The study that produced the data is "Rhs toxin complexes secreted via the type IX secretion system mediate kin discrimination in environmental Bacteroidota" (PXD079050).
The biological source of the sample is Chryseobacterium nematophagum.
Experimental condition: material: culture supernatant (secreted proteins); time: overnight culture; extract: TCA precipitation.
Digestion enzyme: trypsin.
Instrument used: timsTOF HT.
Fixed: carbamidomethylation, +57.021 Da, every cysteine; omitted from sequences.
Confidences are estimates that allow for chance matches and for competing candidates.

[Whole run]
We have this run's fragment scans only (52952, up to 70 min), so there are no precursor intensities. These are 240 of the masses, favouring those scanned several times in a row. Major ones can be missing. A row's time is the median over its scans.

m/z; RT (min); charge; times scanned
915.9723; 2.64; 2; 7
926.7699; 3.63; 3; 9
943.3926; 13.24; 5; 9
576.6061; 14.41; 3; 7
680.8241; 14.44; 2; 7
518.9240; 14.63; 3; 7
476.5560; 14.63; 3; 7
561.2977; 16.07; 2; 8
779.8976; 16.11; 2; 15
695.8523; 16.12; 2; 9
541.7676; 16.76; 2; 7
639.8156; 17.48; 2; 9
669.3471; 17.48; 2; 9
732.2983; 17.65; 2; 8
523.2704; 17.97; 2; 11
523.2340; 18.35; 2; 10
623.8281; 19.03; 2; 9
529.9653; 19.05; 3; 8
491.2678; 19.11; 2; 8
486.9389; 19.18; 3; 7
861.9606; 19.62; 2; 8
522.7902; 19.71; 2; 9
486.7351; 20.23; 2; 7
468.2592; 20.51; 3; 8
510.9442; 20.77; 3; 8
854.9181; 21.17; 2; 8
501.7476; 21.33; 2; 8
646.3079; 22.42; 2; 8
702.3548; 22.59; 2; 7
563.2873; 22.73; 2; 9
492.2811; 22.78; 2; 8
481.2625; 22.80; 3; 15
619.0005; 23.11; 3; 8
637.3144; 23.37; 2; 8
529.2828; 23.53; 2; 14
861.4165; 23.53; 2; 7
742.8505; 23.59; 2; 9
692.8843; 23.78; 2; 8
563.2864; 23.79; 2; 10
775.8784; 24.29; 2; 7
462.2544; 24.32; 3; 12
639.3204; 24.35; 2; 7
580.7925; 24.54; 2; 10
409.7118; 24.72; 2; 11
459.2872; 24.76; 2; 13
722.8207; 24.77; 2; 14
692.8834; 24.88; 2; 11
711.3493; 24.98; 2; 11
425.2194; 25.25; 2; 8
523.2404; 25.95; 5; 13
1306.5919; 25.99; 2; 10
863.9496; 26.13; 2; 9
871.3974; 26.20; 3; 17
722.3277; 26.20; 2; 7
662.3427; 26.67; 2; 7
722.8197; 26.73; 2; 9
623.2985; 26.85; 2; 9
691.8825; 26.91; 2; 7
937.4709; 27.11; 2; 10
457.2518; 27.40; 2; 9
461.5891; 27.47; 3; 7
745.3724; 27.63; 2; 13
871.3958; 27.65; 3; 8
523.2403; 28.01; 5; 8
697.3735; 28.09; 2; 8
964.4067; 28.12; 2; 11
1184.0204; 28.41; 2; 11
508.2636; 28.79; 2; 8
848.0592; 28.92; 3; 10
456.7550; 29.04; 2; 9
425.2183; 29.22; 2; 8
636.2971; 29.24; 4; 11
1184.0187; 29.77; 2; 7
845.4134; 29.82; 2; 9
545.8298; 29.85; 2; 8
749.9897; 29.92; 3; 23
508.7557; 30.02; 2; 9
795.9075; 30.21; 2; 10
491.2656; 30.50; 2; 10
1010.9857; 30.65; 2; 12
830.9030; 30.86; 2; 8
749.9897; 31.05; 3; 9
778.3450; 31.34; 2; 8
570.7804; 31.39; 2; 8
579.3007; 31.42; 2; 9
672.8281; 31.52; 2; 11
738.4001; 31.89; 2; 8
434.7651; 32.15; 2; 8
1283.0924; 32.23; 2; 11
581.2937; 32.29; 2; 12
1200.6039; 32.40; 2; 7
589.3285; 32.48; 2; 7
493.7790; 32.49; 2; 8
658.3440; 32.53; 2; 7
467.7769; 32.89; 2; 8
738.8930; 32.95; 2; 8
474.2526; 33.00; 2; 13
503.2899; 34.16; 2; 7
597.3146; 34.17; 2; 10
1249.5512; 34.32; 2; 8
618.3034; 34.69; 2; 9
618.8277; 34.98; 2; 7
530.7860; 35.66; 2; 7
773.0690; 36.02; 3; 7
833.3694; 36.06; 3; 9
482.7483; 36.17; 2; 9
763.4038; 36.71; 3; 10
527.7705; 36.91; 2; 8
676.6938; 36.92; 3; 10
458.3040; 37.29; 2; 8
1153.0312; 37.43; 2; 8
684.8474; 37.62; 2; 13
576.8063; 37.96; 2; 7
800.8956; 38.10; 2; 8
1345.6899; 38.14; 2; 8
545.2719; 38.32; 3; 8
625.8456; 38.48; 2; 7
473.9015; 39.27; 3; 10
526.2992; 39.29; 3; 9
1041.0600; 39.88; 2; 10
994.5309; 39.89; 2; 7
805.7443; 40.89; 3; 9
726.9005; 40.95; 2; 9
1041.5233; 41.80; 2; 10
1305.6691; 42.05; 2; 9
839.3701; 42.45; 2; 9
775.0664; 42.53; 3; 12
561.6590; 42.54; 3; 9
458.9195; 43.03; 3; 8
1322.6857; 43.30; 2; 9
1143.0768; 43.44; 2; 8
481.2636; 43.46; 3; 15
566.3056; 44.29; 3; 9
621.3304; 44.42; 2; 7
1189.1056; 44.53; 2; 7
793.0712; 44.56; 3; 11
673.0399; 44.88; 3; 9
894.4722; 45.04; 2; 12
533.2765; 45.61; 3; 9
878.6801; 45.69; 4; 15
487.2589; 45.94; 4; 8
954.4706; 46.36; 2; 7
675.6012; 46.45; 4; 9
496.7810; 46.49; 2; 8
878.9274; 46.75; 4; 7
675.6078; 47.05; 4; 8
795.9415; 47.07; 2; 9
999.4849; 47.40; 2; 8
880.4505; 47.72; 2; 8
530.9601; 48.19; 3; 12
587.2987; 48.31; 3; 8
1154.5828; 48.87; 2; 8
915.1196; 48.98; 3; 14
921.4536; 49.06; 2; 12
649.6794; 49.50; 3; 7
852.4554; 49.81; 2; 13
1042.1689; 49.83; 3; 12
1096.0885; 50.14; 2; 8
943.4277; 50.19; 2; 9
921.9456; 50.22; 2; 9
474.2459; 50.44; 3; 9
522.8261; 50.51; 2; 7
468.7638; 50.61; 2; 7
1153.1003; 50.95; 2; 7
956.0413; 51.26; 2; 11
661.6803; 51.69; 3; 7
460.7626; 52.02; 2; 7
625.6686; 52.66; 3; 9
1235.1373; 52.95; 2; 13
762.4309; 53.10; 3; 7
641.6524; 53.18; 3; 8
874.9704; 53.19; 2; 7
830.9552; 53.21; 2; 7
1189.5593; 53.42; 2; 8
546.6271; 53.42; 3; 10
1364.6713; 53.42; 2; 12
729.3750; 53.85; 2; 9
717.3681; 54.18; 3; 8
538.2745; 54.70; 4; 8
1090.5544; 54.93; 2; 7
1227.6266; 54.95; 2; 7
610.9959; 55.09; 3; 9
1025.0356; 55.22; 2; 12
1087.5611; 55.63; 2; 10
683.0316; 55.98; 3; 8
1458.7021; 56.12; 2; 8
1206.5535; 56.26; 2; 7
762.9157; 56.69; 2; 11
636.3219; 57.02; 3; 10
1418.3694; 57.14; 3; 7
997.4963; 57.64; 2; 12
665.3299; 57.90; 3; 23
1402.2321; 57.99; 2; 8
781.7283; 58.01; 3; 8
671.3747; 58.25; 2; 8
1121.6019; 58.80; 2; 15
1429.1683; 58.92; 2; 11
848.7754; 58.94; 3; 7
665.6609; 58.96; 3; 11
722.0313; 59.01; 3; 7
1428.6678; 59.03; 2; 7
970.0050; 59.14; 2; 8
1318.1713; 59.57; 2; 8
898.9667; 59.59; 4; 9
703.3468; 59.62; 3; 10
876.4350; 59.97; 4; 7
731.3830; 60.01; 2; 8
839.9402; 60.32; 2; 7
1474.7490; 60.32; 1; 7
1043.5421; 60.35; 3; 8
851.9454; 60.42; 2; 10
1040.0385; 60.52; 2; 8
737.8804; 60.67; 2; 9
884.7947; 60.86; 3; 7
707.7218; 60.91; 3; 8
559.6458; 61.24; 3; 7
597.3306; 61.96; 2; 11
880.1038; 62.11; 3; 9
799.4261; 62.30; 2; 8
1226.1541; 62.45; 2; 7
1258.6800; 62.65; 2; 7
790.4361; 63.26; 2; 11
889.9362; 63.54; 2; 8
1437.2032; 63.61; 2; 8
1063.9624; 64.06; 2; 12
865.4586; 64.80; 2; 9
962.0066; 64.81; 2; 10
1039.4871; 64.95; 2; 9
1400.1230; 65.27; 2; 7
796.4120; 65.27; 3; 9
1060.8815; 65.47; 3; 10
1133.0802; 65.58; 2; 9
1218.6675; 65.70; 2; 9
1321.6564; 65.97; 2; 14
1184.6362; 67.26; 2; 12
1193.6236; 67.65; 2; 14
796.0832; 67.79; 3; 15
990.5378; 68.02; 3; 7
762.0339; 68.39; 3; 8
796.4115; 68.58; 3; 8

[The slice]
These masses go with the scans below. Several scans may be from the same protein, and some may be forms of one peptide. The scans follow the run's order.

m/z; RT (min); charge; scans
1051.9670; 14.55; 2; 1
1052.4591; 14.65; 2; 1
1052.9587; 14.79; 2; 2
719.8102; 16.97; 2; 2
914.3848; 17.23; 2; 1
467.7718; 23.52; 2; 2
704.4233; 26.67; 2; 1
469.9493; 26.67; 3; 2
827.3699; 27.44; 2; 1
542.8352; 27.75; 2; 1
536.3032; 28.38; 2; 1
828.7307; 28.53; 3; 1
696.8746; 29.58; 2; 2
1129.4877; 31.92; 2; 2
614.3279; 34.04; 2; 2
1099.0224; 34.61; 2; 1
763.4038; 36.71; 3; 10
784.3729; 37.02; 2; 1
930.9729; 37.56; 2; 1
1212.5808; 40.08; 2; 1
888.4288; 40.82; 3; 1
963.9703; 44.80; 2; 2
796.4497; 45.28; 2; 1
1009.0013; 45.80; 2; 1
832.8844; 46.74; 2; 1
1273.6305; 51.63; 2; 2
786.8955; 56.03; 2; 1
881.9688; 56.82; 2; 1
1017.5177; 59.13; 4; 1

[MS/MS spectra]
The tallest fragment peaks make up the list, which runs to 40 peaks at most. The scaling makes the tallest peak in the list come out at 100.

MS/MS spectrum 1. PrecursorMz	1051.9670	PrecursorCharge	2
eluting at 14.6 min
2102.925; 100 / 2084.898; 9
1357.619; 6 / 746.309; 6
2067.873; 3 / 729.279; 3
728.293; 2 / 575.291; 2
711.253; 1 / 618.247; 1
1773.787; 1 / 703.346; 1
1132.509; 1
Suggested sequence: NNTSNSQPQNNSNQQQSGR
Confidence in the match: probable
Source protein: Translation initiation factor IF-2 (D1632_09330, A0A3M7LAM7)
Labelled peaks: {"575.29": "y5", "703.35": "y6", "1132.51": "y10", "1357.62": "y12", "1773.79": "y16", "618.25": "b6", "746.31": "b7", "728.29": "b7-H2O", "729.28": "b7-NH3", "2102.93": "parent"}

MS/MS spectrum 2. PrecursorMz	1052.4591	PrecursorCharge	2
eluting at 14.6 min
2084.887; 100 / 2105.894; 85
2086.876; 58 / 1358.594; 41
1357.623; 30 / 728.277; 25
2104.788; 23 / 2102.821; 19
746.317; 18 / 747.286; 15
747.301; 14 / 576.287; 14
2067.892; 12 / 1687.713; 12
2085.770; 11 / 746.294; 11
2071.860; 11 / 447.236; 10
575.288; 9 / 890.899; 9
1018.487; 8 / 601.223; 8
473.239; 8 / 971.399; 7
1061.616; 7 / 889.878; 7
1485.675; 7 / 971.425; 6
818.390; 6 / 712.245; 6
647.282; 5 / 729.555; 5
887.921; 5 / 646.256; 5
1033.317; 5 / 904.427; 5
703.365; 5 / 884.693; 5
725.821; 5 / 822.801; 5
Suggested sequence: NN[Deamidated]TSNSQPQNNSNQQQSGR
Confidence in the match: outside chance
Runners-up: N[Deamidated]NTSNSQPQNNSNQQQSGR (outside chance); NNTSN[Deamidated]SQPQNNSNQQQSGR (outside chance); NNTSNSQPQN[Deamidated]NSNQQQSGR (outside chance)
The doubt is over which residue is modified.
Source protein: Translation initiation factor IF-2 (D1632_09330, A0A3M7LAM7), if the peptide is right
Labelled peaks (top candidate): {"447.24": "y4", "575.29": "y5", "904.43": "y8", "1357.62": "y12", "1485.68": "y13", "747.29": "b7", "601.22": "b6-H2O"}

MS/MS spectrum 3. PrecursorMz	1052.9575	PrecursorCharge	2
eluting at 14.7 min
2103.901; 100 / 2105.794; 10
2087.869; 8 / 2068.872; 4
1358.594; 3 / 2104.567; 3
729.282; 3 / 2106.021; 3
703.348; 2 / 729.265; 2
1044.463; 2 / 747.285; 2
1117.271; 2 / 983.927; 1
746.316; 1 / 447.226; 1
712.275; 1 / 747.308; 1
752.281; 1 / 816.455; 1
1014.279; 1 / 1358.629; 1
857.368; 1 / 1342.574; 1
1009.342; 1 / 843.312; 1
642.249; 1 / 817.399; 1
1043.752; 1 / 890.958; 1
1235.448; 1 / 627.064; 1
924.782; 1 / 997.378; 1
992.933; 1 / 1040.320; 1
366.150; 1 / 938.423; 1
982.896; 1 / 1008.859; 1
Suggested sequence: NN[Deamidated]TSNSQPQ[Deamidated]NNSNQQQSGR
Confidence in the match: outside chance
Runners-up: NNTSN[Deamidated]SQPQ[Deamidated]NNSNQQQSGR (outside chance); NNTSNSQ[Deamidated]PQ[Deamidated]NNSNQQQSGR (outside chance); N[Deamidated]NTSNSQPQ[Deamidated]NNSNQQQSGR (outside chance)
The doubt is over which residue is modified.
Source protein: Translation initiation factor IF-2 (D1632_09330, A0A3M7LAM7), if the peptide is right
Labelled peaks (top candidate): {"447.23": "y4", "703.35": "y6", "817.40": "y7", "1358.59": "y12", "938.42": "y17(2+)", "747.29": "b7", "729.28": "b7-H2O"}

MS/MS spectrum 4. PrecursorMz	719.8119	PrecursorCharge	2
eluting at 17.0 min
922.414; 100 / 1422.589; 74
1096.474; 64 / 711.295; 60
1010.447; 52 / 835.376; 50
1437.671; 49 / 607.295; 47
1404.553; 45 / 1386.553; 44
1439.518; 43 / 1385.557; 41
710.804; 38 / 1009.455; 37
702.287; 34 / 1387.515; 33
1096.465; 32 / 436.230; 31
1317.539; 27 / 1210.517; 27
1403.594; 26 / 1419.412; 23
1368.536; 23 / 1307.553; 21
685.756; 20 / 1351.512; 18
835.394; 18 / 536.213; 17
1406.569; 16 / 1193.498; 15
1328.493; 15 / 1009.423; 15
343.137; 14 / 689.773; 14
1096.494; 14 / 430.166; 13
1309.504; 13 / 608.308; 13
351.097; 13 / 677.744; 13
Suggested sequence: NNNSSSNNGNGGFR
Confidence in the match: secure
Source protein: Translation initiation factor IF-2 (D1632_09330, A0A3M7LAM7)
Labelled peaks: {"436.23": "y4", "607.30": "y6", "835.38": "y8", "922.41": "y9", "1009.46": "y10", "1096.47": "y11", "1210.52": "y12", "343.14": "b3", "430.17": "b4", "1193.50": "y12-NH3", "710.80": "parent-H2O(2+)", "711.30": "parent-NH3(2+)"}

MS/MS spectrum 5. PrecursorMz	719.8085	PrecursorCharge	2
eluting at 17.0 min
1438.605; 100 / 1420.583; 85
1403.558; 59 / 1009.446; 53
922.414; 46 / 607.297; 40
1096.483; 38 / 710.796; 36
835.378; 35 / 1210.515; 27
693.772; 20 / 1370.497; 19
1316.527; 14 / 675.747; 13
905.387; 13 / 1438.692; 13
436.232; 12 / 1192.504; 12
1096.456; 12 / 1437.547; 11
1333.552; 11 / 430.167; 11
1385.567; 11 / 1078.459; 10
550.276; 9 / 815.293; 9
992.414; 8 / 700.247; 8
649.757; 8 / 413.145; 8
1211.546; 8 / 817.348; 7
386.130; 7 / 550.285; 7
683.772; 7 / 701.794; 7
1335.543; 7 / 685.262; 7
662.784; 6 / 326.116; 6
Same precursor as scan 4 and at about the same time. The peaks in common include scan 4's b4, y4, y6, y8, y9, y10, y11 and y12.
Suggested sequence: NNNSSSNNGNGGFR
Confidence in the match: secure
Source protein: Translation initiation factor IF-2 (D1632_09330, A0A3M7LAM7)
Labelled peaks: {"436.23": "y4", "550.28": "y5", "607.30": "y6", "835.38": "y8", "922.41": "y9", "1009.45": "y10", "1096.48": "y11", "1210.52": "y12", "662.78": "y13(2+)", "430.17": "b4", "905.39": "y9-NH3", "992.41": "y10-NH3", "1078.46": "y11-H2O", "1192.50": "y12-H2O", "326.12": "b3-NH3", "413.15": "b4-NH3", "815.29": "b8-NH3", "710.80": "parent-H2O(2+)", "1438.61": "parent"}

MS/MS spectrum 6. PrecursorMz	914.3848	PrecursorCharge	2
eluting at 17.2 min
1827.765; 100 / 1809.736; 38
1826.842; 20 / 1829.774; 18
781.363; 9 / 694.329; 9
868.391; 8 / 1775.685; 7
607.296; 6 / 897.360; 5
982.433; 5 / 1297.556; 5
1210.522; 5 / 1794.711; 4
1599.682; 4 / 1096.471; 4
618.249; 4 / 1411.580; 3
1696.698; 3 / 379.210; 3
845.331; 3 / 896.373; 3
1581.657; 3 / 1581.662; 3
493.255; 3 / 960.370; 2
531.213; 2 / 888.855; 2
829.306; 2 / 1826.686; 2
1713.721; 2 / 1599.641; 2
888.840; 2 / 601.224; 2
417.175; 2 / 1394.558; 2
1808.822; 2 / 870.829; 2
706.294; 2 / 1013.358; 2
Suggested sequence: NNSTNSNNNSSSNNGFR
Confidence in the match: secure
Source protein: Translation initiation factor IF-2 (D1632_09330, A0A3M7LAM7)
Labelled peaks: {"379.21": "y3", "493.26": "y4", "607.30": "y5", "694.33": "y6", "781.36": "y7", "868.39": "y8", "982.43": "y9", "1096.47": "y10", "1210.52": "y11", "1297.56": "y12", "1411.58": "y13", "706.29": "y13(2+)", "1599.68": "y15", "1713.72": "y16", "417.18": "b4", "531.21": "b5", "618.25": "b6", "960.37": "b9", "1394.56": "y13-NH3", "1581.66": "y15-H2O", "1696.70": "y16-NH3", "601.22": "b6-NH3", "829.31": "b8-NH3", "1827.77": "parent"}

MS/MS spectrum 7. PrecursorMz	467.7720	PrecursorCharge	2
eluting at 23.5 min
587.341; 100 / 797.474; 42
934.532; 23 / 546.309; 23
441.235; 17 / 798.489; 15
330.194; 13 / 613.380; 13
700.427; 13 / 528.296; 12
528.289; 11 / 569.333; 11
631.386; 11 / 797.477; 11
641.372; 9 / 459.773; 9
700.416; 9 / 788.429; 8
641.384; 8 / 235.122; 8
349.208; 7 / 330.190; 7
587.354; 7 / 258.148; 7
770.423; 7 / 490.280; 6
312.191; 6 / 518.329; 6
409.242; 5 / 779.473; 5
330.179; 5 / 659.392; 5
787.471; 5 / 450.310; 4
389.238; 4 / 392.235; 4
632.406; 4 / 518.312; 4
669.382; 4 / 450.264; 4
Suggested sequence: HPLPTIEK
Confidence in the match: secure
Source protein: Sulfurtransferase (D1632_02560, A0A3M7LFI0)
Labelled peaks: {"389.24": "y3", "490.28": "y4", "587.34": "y5", "700.43": "y6", "797.48": "y7", "235.12": "b2", "546.31": "b5", "659.39": "b6", "330.19": "b6(2+)", "788.43": "b7", "258.15": "y2-H2O", "569.33": "y5-H2O", "779.47": "y7-H2O", "528.30": "b5-H2O", "641.37": "b6-H2O", "770.42": "b7-H2O", "518.31": "a5", "934.53": "parent", "312.19": "LPT internal", "409.24": "PLPT internal", "441.24": "PTIE internal"}

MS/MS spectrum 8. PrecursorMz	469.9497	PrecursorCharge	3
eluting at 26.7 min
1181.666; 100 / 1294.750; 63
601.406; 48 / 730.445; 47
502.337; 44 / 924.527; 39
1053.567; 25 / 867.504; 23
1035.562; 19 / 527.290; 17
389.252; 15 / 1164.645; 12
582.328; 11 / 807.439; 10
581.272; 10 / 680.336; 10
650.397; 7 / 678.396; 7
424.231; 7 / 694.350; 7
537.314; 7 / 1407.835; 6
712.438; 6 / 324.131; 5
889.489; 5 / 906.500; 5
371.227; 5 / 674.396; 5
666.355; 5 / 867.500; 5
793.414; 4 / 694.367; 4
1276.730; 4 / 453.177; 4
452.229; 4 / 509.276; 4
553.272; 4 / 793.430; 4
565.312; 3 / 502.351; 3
Suggested sequence: LLKEGHEVILTR
Confidence in the match: secure
Source protein: Response regulator (D1632_14230, A0A3M7LB39)
Labelled peaks: {"389.25": "y3", "502.34": "y4", "601.41": "y5", "730.45": "y6", "867.50": "y7", "924.53": "y8", "1053.57": "y9", "527.29": "y9(2+)", "1181.67": "y10", "1294.75": "y11", "678.40": "b6", "807.44": "b7", "906.50": "b8", "712.44": "y6-H2O", "1035.56": "y9-H2O", "1164.65": "y10-NH3", "582.33": "y10-H2O(2+)", "1276.73": "y11-H2O", "889.49": "b8-NH3", "650.40": "a6", "1407.84": "parent", "324.13": "EGH internal", "371.23": "LKE internal", "452.23": "KEGH internal", "453.18": "EGHE internal"}

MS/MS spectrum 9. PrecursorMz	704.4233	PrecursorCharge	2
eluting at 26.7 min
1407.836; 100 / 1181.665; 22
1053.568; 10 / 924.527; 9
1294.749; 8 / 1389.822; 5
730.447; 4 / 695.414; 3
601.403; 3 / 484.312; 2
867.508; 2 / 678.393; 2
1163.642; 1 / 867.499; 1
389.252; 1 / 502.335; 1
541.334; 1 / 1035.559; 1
The same neutral mass as scan 8, at another charge and at about the same time. Shared peaks include scan 8's y4, y5, y6, y7, y8, y9, y10 and y11.
Suggested sequence: LLKEGHEVILTR
Confidence in the match: secure
Source protein: Response regulator (D1632_14230, A0A3M7LB39)
Labelled peaks: {"389.25": "y3", "502.34": "y4", "601.40": "y5", "730.45": "y6", "867.51": "y7", "924.53": "y8", "1053.57": "y9", "1181.67": "y10", "1294.75": "y11", "484.31": "b4", "541.33": "b5", "678.39": "b6", "1035.56": "y9-H2O", "695.41": "parent-H2O(2+)", "1407.84": "parent"}

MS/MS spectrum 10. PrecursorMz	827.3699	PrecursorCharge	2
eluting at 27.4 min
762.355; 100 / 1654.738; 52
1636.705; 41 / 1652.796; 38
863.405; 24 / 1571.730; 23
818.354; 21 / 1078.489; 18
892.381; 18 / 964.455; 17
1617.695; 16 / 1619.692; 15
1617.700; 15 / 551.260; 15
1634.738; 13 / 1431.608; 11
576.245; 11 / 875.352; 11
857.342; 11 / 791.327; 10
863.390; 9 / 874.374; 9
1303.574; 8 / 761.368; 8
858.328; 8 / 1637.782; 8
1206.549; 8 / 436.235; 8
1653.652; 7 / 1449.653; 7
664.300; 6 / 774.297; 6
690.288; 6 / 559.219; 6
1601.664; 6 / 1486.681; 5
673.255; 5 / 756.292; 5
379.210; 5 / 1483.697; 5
Suggested sequence: GFENQNTTPNN[Deamidated]GGFR
Confidence in the match: secure
Source protein: Translation initiation factor IF-2 (D1632_09330, A0A3M7LAM7)
Labelled peaks: {"379.21": "y3", "436.24": "y4", "551.26": "y5", "762.36": "y7", "863.41": "y8", "964.46": "y9", "1078.49": "y10", "1206.55": "y11", "1449.65": "y13", "576.25": "b5", "690.29": "b6", "791.33": "b7", "892.38": "b8", "1303.57": "y12-NH3", "559.22": "b5-NH3", "673.26": "b6-NH3", "774.30": "b7-NH3", "874.37": "b8-H2O", "875.35": "b8-NH3", "818.35": "parent-H2O(2+)"}

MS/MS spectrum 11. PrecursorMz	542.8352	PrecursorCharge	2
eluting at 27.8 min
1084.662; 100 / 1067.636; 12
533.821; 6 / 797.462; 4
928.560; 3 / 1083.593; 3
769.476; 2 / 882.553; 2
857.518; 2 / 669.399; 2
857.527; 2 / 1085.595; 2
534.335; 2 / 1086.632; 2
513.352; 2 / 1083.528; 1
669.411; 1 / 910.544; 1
Suggested sequence: RASLIQQIR
Confidence in the match: probable
Source protein: Bifunctional metallophosphatase/5'-nucleotidase (D1631_15695, A0A3M7TJS2)
Labelled peaks: {"857.52": "y7", "928.56": "y8", "669.40": "b6", "797.46": "b7", "910.54": "b8", "882.55": "a8", "533.82": "parent-H2O(2+)", "1084.66": "parent"}

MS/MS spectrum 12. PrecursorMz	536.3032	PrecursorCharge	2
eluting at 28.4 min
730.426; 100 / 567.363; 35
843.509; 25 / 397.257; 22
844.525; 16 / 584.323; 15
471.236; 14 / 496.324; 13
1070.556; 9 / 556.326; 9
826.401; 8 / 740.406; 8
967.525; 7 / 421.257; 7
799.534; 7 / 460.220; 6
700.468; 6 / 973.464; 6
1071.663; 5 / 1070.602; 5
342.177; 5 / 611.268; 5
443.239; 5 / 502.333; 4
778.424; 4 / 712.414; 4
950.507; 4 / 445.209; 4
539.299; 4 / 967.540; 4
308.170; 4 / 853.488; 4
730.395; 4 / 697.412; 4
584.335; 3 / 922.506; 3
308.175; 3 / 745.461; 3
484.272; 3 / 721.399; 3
Suggested sequence: NNIYAVHLK
Confidence in the match: secure
Source protein: T9SS C-terminal target domain-containing protein (D1632_17430, A0A3M7L5T4)
Labelled peaks: {"397.26": "y3", "496.32": "y4", "567.36": "y5", "730.43": "y6", "843.51": "y7", "342.18": "b3", "308.17": "AVH internal", "421.26": "AVHL internal", "471.24": "YAVH internal"}

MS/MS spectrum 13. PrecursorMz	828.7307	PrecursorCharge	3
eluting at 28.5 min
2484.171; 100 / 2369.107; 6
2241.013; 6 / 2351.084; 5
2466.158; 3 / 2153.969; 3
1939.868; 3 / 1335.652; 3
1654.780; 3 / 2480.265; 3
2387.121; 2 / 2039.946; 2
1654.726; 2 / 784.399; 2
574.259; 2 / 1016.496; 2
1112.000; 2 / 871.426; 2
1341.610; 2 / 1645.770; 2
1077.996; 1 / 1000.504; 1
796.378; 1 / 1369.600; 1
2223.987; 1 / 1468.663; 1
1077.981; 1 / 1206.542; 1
Suggested sequence: SSDRQPISYDGYVDKNDVNSKP
Confidence in the match: secure
Source protein: DUF4251 domain-containing protein (D1632_01165, A0A3M7LGF9)
Labelled peaks: {"1016.50": "y9", "1335.65": "y12", "574.26": "b5", "784.40": "b7", "871.43": "b8", "1206.54": "b11", "1369.60": "b12", "1468.66": "b13", "2039.95": "b18", "2153.97": "b19", "2241.01": "b20", "2369.11": "b21", "2223.99": "b20-NH3", "1112.00": "b20-H2O(2+)", "2351.08": "b21-H2O", "1341.61": "a12", "2484.17": "parent"}

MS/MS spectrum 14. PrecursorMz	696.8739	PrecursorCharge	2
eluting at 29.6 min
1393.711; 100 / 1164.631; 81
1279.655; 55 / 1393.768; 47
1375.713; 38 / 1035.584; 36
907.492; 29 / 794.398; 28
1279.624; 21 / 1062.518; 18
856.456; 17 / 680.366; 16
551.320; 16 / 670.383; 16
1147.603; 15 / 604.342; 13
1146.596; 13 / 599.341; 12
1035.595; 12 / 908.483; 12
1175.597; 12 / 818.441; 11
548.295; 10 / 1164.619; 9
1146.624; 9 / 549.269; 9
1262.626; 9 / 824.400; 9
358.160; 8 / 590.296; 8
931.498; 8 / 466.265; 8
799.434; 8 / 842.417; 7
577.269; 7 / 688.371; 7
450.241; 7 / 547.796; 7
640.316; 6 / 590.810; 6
Suggested sequence: IDEKLNEYGIAK
Confidence in the match: secure
Source protein: DUF4197 family protein (D1631_12665, A0A3M7TII8)
Labelled peaks: {"551.32": "y5", "680.37": "y6", "794.40": "y7", "907.49": "y8", "1035.58": "y9", "1164.63": "y10", "1279.66": "y11", "358.16": "b3", "599.34": "b5", "842.42": "b7", "1062.52": "b9", "1175.60": "b10", "1146.62": "y10-H2O", "1147.60": "y10-NH3", "1262.63": "y11-NH3", "688.37": "parent-NH3(2+)"}

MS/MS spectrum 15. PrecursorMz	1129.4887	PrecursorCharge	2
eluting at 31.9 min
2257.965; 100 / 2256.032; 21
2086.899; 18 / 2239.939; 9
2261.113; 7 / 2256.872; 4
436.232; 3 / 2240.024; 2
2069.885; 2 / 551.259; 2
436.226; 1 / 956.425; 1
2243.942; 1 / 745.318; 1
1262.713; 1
Suggested sequence: GNPSGGFQNNTNNSGFNN[Deamidated]GGFR
Confidence in the match: uncertain
Source protein: Translation initiation factor IF-2 (D1632_09330, A0A3M7LAM7), if the peptide is right
Labelled peaks: {"436.23": "y4", "551.26": "y5", "956.43": "y9", "2086.90": "y20", "2069.89": "y20-NH3", "2257.97": "parent"}

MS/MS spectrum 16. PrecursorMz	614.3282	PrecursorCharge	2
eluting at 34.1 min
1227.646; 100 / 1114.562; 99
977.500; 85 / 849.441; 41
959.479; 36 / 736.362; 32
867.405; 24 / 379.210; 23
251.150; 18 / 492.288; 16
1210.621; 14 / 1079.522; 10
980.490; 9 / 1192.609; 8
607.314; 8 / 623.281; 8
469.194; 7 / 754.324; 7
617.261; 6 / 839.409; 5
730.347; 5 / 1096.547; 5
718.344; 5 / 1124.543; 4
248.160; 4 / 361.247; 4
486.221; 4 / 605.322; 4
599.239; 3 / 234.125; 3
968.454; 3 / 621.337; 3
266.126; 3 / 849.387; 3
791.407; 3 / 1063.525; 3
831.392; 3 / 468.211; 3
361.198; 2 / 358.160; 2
Suggested sequence: unidentified

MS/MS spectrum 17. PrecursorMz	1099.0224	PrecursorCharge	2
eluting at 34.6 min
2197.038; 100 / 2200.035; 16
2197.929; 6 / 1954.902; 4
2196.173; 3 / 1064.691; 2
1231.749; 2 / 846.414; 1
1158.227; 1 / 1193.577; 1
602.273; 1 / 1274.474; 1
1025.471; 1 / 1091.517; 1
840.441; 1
Suggested sequence: IEPFDENYTKNPNQGGFAR
Confidence in the match: uncertain
Source protein: Bifunctional metallophosphatase/5'-nucleotidase (D1631_15695, A0A3M7TJS2), if the peptide is right
Labelled peaks: {"846.41": "y8", "1954.90": "y17", "602.27": "b5", "2197.04": "parent"}

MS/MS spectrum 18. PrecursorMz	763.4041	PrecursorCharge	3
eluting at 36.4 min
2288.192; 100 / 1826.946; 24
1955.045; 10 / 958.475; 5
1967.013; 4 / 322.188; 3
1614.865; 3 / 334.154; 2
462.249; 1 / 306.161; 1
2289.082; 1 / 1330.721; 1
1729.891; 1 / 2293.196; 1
Suggested sequence: none found

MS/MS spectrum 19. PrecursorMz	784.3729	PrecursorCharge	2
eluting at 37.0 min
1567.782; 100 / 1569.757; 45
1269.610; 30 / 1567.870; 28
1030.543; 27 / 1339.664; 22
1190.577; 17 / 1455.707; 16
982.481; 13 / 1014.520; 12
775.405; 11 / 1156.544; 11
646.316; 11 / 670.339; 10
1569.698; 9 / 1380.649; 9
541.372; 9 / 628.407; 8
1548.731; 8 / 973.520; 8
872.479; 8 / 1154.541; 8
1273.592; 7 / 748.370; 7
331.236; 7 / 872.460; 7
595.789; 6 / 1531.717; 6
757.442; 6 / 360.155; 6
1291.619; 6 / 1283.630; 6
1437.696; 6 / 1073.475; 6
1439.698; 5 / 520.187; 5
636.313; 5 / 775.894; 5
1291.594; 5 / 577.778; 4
Suggested sequence: EFTCGTDESPIAIK
Confidence in the match: secure
Source protein: T9SS C-terminal target domain-containing protein (D1632_17430, A0A3M7L5T4)
Labelled peaks: {"331.24": "y3", "541.37": "y5", "628.41": "y6", "757.44": "y7", "872.48": "y8", "973.52": "y9", "1030.54": "y10", "1190.58": "y11", "595.79": "y11(2+)", "1291.62": "y12", "646.32": "y12(2+)", "1273.59": "y12-H2O", "360.16": "b3-H2O", "520.19": "b4-H2O"}
Probably mixed in: IWLSSPHMGGNELK, charge 2, m/z 784.90; its peaks: y7 748.37, y9 982.48, y11 1156.54, y13 1455.71

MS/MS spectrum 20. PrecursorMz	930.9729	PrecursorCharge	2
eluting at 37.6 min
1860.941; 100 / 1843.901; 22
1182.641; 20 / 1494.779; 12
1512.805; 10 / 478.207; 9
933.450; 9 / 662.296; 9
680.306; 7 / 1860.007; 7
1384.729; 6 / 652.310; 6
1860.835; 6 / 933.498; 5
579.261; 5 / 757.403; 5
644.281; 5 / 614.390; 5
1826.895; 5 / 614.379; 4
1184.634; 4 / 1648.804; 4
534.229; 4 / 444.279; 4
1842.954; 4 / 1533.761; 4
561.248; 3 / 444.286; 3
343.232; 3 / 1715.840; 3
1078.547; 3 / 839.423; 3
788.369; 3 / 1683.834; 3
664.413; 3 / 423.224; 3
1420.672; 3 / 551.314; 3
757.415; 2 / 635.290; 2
Suggested sequence: VIDLNGGNPSDDIKFEK
Confidence in the match: probable
Source protein: Thiol-activated cytolysin (D1632_06060, A0A3M7L8V3)
Labelled peaks: {"423.22": "y3", "551.31": "y4", "664.41": "y5", "1078.55": "y9", "1420.67": "y13", "1533.76": "y14", "1648.80": "y15", "1860.94": "parent"}

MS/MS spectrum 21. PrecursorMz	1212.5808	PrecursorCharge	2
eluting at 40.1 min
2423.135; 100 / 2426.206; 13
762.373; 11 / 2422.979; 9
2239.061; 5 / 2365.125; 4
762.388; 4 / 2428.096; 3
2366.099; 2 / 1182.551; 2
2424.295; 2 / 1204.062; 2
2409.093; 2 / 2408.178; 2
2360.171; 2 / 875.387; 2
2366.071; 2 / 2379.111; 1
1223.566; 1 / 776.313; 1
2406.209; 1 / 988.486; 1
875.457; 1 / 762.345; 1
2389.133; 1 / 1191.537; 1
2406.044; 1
Suggested sequence: ANPTNYDVINVM[Oxidation]NSIPNSTSTR
Confidence in the match: probable
Source protein: DUF4251 domain-containing protein (D1632_01165, A0A3M7LGF9)
Labelled peaks: {"762.37": "y7", "875.46": "y8", "1223.57": "y11", "2239.06": "y20", "776.31": "b7", "875.39": "b8", "1204.06": "parent-NH3(2+)"}

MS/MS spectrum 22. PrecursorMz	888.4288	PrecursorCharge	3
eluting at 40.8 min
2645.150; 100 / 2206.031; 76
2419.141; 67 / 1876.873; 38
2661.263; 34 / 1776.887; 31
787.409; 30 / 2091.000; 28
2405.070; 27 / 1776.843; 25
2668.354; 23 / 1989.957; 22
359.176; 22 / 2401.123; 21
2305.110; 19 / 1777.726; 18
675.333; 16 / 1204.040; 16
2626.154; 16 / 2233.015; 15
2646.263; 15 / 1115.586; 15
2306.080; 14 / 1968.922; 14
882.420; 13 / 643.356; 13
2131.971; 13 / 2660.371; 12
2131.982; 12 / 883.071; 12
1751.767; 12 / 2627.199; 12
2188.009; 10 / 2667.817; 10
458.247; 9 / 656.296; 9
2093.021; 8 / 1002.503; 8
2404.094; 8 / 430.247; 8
Suggested sequence: MINVDTISNDGSDSVLNTGSPHYVK
Confidence in the match: probable
Source protein: Diaminopimelate epimerase (dapF, A0A3M7LE80)
Labelled peaks: {"643.36": "y5", "1002.50": "y9", "1115.59": "y10", "1989.96": "y19", "2091.00": "y20", "2206.03": "y21", "2305.11": "y22", "2419.14": "y23", "359.18": "b3", "458.25": "b4", "787.41": "b7", "1876.87": "b18", "2188.01": "y21-H2O", "2401.12": "y23-H2O", "430.25": "a4", "882.42": "parent-H2O(3+)"}

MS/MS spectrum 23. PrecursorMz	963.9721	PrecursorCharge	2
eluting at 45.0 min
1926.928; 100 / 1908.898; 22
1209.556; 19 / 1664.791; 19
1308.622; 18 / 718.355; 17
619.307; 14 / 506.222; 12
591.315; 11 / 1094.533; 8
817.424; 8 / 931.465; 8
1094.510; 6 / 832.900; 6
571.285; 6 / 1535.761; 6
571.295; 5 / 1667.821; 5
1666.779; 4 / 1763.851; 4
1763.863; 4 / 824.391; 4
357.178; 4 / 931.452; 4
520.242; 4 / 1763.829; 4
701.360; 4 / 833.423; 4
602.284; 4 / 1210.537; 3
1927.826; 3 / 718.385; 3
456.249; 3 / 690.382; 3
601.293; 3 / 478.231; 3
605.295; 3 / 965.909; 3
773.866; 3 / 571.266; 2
Suggested sequence: YVENLVDYNVFTEGHK
Confidence in the match: secure
Source protein: Diaminopimelate epimerase (dapF, A0A3M7LE80)
Labelled peaks: {"571.29": "y5", "718.36": "y6", "817.42": "y7", "931.47": "y8", "1094.53": "y9", "1308.62": "y11", "1535.76": "y13", "1664.79": "y14", "832.90": "y14(2+)", "1763.86": "y15", "506.22": "b4", "619.31": "b5", "718.39": "b6", "1209.56": "b10", "824.39": "y14-NH3(2+)", "601.29": "b5-H2O", "602.28": "b5-NH3", "701.36": "b6-NH3", "478.23": "a4", "591.32": "a5", "690.38": "a6", "1926.93": "parent", "357.18": "ENL internal", "456.25": "VENL internal"}

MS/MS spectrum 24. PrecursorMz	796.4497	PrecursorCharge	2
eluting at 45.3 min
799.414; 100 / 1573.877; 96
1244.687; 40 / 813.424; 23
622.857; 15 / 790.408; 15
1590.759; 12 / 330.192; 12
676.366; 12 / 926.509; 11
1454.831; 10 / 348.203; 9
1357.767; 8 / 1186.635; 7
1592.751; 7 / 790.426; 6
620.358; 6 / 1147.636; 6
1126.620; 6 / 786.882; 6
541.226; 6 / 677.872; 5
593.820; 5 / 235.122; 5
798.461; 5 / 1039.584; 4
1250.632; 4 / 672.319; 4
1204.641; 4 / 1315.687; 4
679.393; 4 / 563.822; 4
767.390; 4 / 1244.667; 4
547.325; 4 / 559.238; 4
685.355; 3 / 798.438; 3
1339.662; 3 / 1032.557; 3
Suggested sequence: HPLPPFTLETALQK
Confidence in the match: secure
Source protein: Nuclear transport factor 2 family protein (D1632_15620, A0A3M7L8C2)
Labelled peaks: {"1147.64": "y10", "1244.69": "y11", "622.86": "y11(2+)", "1357.77": "y12", "679.39": "y12(2+)", "1454.83": "y13", "235.12": "b2", "348.20": "b3", "790.43": "b7", "1032.56": "b9", "1204.64": "b11", "330.19": "b3-H2O", "1186.64": "b11-H2O", "593.82": "b11-H2O(2+)", "685.36": "PPFTLE internal"}

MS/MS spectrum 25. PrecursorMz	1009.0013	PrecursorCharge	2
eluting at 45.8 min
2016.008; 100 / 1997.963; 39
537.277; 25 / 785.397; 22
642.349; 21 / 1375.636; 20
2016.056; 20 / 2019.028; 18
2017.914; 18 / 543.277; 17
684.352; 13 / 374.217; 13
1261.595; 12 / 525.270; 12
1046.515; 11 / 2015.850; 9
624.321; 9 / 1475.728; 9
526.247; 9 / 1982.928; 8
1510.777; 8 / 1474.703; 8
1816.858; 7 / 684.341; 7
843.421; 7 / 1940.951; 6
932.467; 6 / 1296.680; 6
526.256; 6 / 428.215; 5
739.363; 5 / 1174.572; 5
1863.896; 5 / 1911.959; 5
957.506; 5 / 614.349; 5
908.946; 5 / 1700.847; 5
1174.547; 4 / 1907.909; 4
Suggested sequence: TVDNLVNSQNFTFYAQR
Confidence in the match: secure
Source protein: DUF4251 domain-containing protein (D1632_01165, A0A3M7LGF9)
Labelled peaks: {"374.22": "y3", "537.28": "y4", "684.34": "y5", "785.40": "y6", "932.47": "y7", "1046.52": "y8", "1174.57": "y9", "1261.60": "y10", "1375.64": "y11", "1474.70": "y12", "1816.86": "y15", "908.95": "y15(2+)", "543.28": "b5", "642.35": "b6", "843.42": "b8", "525.27": "b5-H2O", "526.25": "b5-NH3", "739.36": "b7-NH3", "614.35": "a6"}

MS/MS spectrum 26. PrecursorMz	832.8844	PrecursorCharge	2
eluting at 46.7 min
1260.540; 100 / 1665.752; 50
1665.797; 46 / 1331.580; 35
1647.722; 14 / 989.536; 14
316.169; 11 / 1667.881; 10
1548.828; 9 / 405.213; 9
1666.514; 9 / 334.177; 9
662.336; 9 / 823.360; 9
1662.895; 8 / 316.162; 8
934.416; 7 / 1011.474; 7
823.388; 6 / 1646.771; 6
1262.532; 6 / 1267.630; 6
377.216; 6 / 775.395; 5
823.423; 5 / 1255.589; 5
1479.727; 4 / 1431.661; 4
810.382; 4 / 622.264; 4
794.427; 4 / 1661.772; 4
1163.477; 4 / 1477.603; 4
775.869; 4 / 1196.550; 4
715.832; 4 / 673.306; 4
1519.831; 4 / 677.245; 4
Suggested sequence: FSVAPNDFQSM[Oxidation]MFK
Confidence in the match: uncertain
Runners-up: FSVAPNDFQSMM[Oxidation]FK (outside chance)
The doubt is over which residue is modified.
Source protein: T9SS C-terminal target domain-containing protein (D1632_17430, A0A3M7L5T4)
Labelled peaks (top candidate): {"934.42": "y7", "1163.48": "y9", "1260.54": "y10", "1331.58": "y11", "715.83": "y12(2+)", "334.18": "b3", "405.21": "b4", "622.26": "y10-NH3(2+)", "316.17": "b3-H2O", "377.22": "a4"}

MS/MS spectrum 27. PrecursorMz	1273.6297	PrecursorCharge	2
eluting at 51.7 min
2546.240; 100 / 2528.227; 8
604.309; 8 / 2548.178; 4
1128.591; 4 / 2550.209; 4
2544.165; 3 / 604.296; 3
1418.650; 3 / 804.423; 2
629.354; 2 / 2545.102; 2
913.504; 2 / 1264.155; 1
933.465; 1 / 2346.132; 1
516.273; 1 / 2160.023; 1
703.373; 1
Suggested sequence: LSSVLEGNLTNPSDWETVSNVER
Confidence in the match: probable
Source protein: T9SS C-terminal target domain-containing protein (D1632_17430, A0A3M7L5T4)
Labelled peaks: {"604.31": "y5", "703.37": "y6", "804.42": "y7", "933.47": "y8", "1418.65": "y12", "2160.02": "y19", "2346.13": "y21", "629.35": "b6", "913.50": "b9", "1128.59": "b11", "2546.24": "parent"}

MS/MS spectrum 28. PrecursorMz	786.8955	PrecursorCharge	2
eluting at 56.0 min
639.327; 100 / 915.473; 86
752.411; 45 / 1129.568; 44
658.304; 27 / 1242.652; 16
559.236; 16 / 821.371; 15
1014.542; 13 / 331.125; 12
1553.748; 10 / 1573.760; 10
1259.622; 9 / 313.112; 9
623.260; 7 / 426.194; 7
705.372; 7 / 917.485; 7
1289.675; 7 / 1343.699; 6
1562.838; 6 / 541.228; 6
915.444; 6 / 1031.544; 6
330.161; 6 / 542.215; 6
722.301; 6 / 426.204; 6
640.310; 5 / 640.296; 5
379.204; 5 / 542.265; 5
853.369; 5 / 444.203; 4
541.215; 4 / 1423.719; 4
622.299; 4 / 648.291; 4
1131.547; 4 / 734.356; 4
Suggested sequence: NDTLDVYLPYFGR
Confidence in the match: secure
Source protein: DUF4251 domain-containing protein (D1632_01165, A0A3M7LGF9)
Labelled peaks: {"639.33": "y5", "752.41": "y6", "915.47": "y7", "1014.54": "y8", "1129.57": "y9", "1242.65": "y10", "1343.70": "y11", "331.13": "b3", "559.24": "b5", "658.30": "b6", "821.37": "b7", "622.30": "y5-NH3", "313.11": "b3-H2O", "426.19": "b4-H2O", "541.23": "b5-H2O", "640.30": "b6-H2O"}

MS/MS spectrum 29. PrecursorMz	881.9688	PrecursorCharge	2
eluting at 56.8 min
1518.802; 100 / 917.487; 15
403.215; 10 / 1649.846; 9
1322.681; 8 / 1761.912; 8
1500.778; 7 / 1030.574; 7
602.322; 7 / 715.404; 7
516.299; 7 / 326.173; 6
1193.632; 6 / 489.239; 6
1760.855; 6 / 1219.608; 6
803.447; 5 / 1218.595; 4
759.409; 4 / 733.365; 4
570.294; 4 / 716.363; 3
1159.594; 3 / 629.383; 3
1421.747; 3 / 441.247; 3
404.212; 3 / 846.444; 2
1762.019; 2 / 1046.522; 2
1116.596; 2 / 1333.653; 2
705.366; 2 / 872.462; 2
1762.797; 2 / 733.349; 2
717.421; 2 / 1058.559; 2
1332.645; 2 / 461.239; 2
Suggested sequence: IMPVEYINSSILPMR
Confidence in the match: secure
Source protein: GAPS4 PD-(D/E)XK nuclease domain-containing protein (D1632_08770, A0A3M7LAX9)
Labelled peaks: {"403.22": "y3", "516.30": "y4", "629.38": "y5", "803.45": "y7", "917.49": "y8", "1030.57": "y9", "1193.63": "y10", "1322.68": "y11", "1421.75": "y12", "1518.80": "y13", "1649.85": "y14", "570.29": "b5", "733.37": "b6", "846.44": "b7", "1500.78": "y13-H2O", "705.37": "a6", "326.17": "PVE internal", "489.24": "PVEY internal", "602.32": "PVEYI internal", "716.36": "PVEYIN internal"}

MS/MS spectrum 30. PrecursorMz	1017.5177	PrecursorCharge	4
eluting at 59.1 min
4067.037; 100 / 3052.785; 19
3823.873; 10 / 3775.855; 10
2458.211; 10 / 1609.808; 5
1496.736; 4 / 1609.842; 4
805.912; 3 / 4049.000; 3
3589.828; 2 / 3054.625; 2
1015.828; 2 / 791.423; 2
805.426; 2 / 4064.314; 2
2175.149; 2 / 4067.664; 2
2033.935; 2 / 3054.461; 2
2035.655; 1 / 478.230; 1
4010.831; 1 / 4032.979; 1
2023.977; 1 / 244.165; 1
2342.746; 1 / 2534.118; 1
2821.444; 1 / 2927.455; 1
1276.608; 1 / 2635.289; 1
Suggested sequence: YKGESEPIDLVAGHIPGAINIPFSENLDHNGYFLDPK
Confidence in the match: uncertain
Source protein: Sulfurtransferase (D1632_02560, A0A3M7LFI0), if the peptide is right
Labelled peaks: {"244.17": "y2", "2458.21": "y22", "3589.83": "y33", "3775.86": "y35", "478.23": "b4", "1496.74": "b14", "1609.81": "b15", "805.43": "b15(2+)", "2175.15": "b21", "3823.87": "b35", "4067.04": "parent"}

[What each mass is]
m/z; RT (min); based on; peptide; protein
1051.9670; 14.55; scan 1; NNTSNSQPQNNSNQQQSGR; Translation initiation factor IF-2 (A0A3M7LAM7)
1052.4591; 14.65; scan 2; NN[Deamidated]TSNSQPQNNSNQQQSGR (only a guess); Translation initiation factor IF-2 (A0A3M7LAM7), if the peptide is right
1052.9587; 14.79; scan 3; NN[Deamidated]TSNSQPQ[Deamidated]NNSNQQQSGR (only a guess); Translation initiation factor IF-2 (A0A3M7LAM7), if the peptide is right
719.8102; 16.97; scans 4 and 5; NNNSSSNNGNGGFR; Translation initiation factor IF-2 (A0A3M7LAM7)
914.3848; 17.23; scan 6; NNSTNSNNNSSSNNGFR; Translation initiation factor IF-2 (A0A3M7LAM7)
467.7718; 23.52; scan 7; HPLPTIEK; Sulfurtransferase (A0A3M7LFI0)
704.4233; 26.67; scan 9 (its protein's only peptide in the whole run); LLKEGHEVILTR; Response regulator (A0A3M7LB39) (rests on one peptide)
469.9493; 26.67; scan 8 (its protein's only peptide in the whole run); LLKEGHEVILTR; Response regulator (A0A3M7LB39) (rests on one peptide)
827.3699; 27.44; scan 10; GFENQNTTPNN[Deamidated]GGFR; Translation initiation factor IF-2 (A0A3M7LAM7)
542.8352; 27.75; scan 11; RASLIQQIR; Bifunctional metallophosphatase/5'-nucleotidase (A0A3M7TJS2)
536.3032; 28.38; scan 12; NNIYAVHLK; T9SS C-terminal target domain-containing protein (A0A3M7L5T4)
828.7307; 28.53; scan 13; SSDRQPISYDGYVDKNDVNSKP; DUF4251 domain-containing protein (A0A3M7LGF9)
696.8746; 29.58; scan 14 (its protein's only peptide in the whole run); IDEKLNEYGIAK; DUF4197 family protein (A0A3M7TII8) (rests on one peptide)
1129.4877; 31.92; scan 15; GNPSGGFQNNTNNSGFNN[Deamidated]GGFR (uncertain); Translation initiation factor IF-2 (A0A3M7LAM7), if the peptide is right
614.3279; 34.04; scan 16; unknown; -
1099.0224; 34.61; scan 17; IEPFDENYTKNPNQGGFAR (uncertain); Bifunctional metallophosphatase/5'-nucleotidase (A0A3M7TJS2), if the peptide is right
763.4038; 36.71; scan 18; unknown; -
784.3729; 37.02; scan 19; EFTCGTDESPIAIK; T9SS C-terminal target domain-containing protein (A0A3M7L5T4)
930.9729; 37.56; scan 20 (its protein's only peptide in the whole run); VIDLNGGNPSDDIKFEK; Thiol-activated cytolysin (A0A3M7L8V3) (rests on one peptide)
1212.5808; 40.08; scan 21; ANPTNYDVINVM[Oxidation]NSIPNSTSTR; DUF4251 domain-containing protein (A0A3M7LGF9)
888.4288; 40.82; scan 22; MINVDTISNDGSDSVLNTGSPHYVK; dapF
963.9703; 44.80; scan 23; YVENLVDYNVFTEGHK; dapF
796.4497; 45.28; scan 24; HPLPPFTLETALQK; Nuclear transport factor 2 family protein (A0A3M7L8C2)
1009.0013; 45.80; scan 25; TVDNLVNSQNFTFYAQR; DUF4251 domain-containing protein (A0A3M7LGF9)
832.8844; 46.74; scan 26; FSVAPNDFQSM[Oxidation]MFK (site uncertain); T9SS C-terminal target domain-containing protein (A0A3M7L5T4)
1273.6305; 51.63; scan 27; LSSVLEGNLTNPSDWETVSNVER; T9SS C-terminal target domain-containing protein (A0A3M7L5T4)
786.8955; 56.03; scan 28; NDTLDVYLPYFGR; DUF4251 domain-containing protein (A0A3M7LGF9)
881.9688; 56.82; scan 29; IMPVEYINSSILPMR; GAPS4 PD-(D/E)XK nuclease domain-containing protein (A0A3M7LAX9)
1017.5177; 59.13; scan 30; YKGESEPIDLVAGHIPGAINIPFSENLDHNGYFLDPK (uncertain); Sulfurtransferase (A0A3M7LFI0), if the peptide is right

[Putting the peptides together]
- Scans 1, 4, 5, 6 and 10: 4 peptides of Translation initiation factor IF-2 (D1632_09330, A0A3M7LAM7). These scans cover residues 133-163, 170-184 and 218-236 of its 239 residues. Scans 2, 3 and 15 may belong here too.
- Scans 12, 19, 26 and 27: 4 peptides of T9SS C-terminal target domain-containing protein (D1632_17430, A0A3M7L5T4). These scans cover residues 113-126, 140-148, 154-167 and 491-513 of its 968 residues.
- Scans 13, 21, 25 and 28: 4 peptides of DUF4251 domain-containing protein (D1632_01165, A0A3M7LGF9). These scans cover residues 30-68, 82-94 and 158-179 of its 179 residues.
- Scans 22 and 23: 2 peptides of Diaminopimelate epimerase (dapF, A0A3M7LE80). These scans cover residues 114-154 of its 255 residues.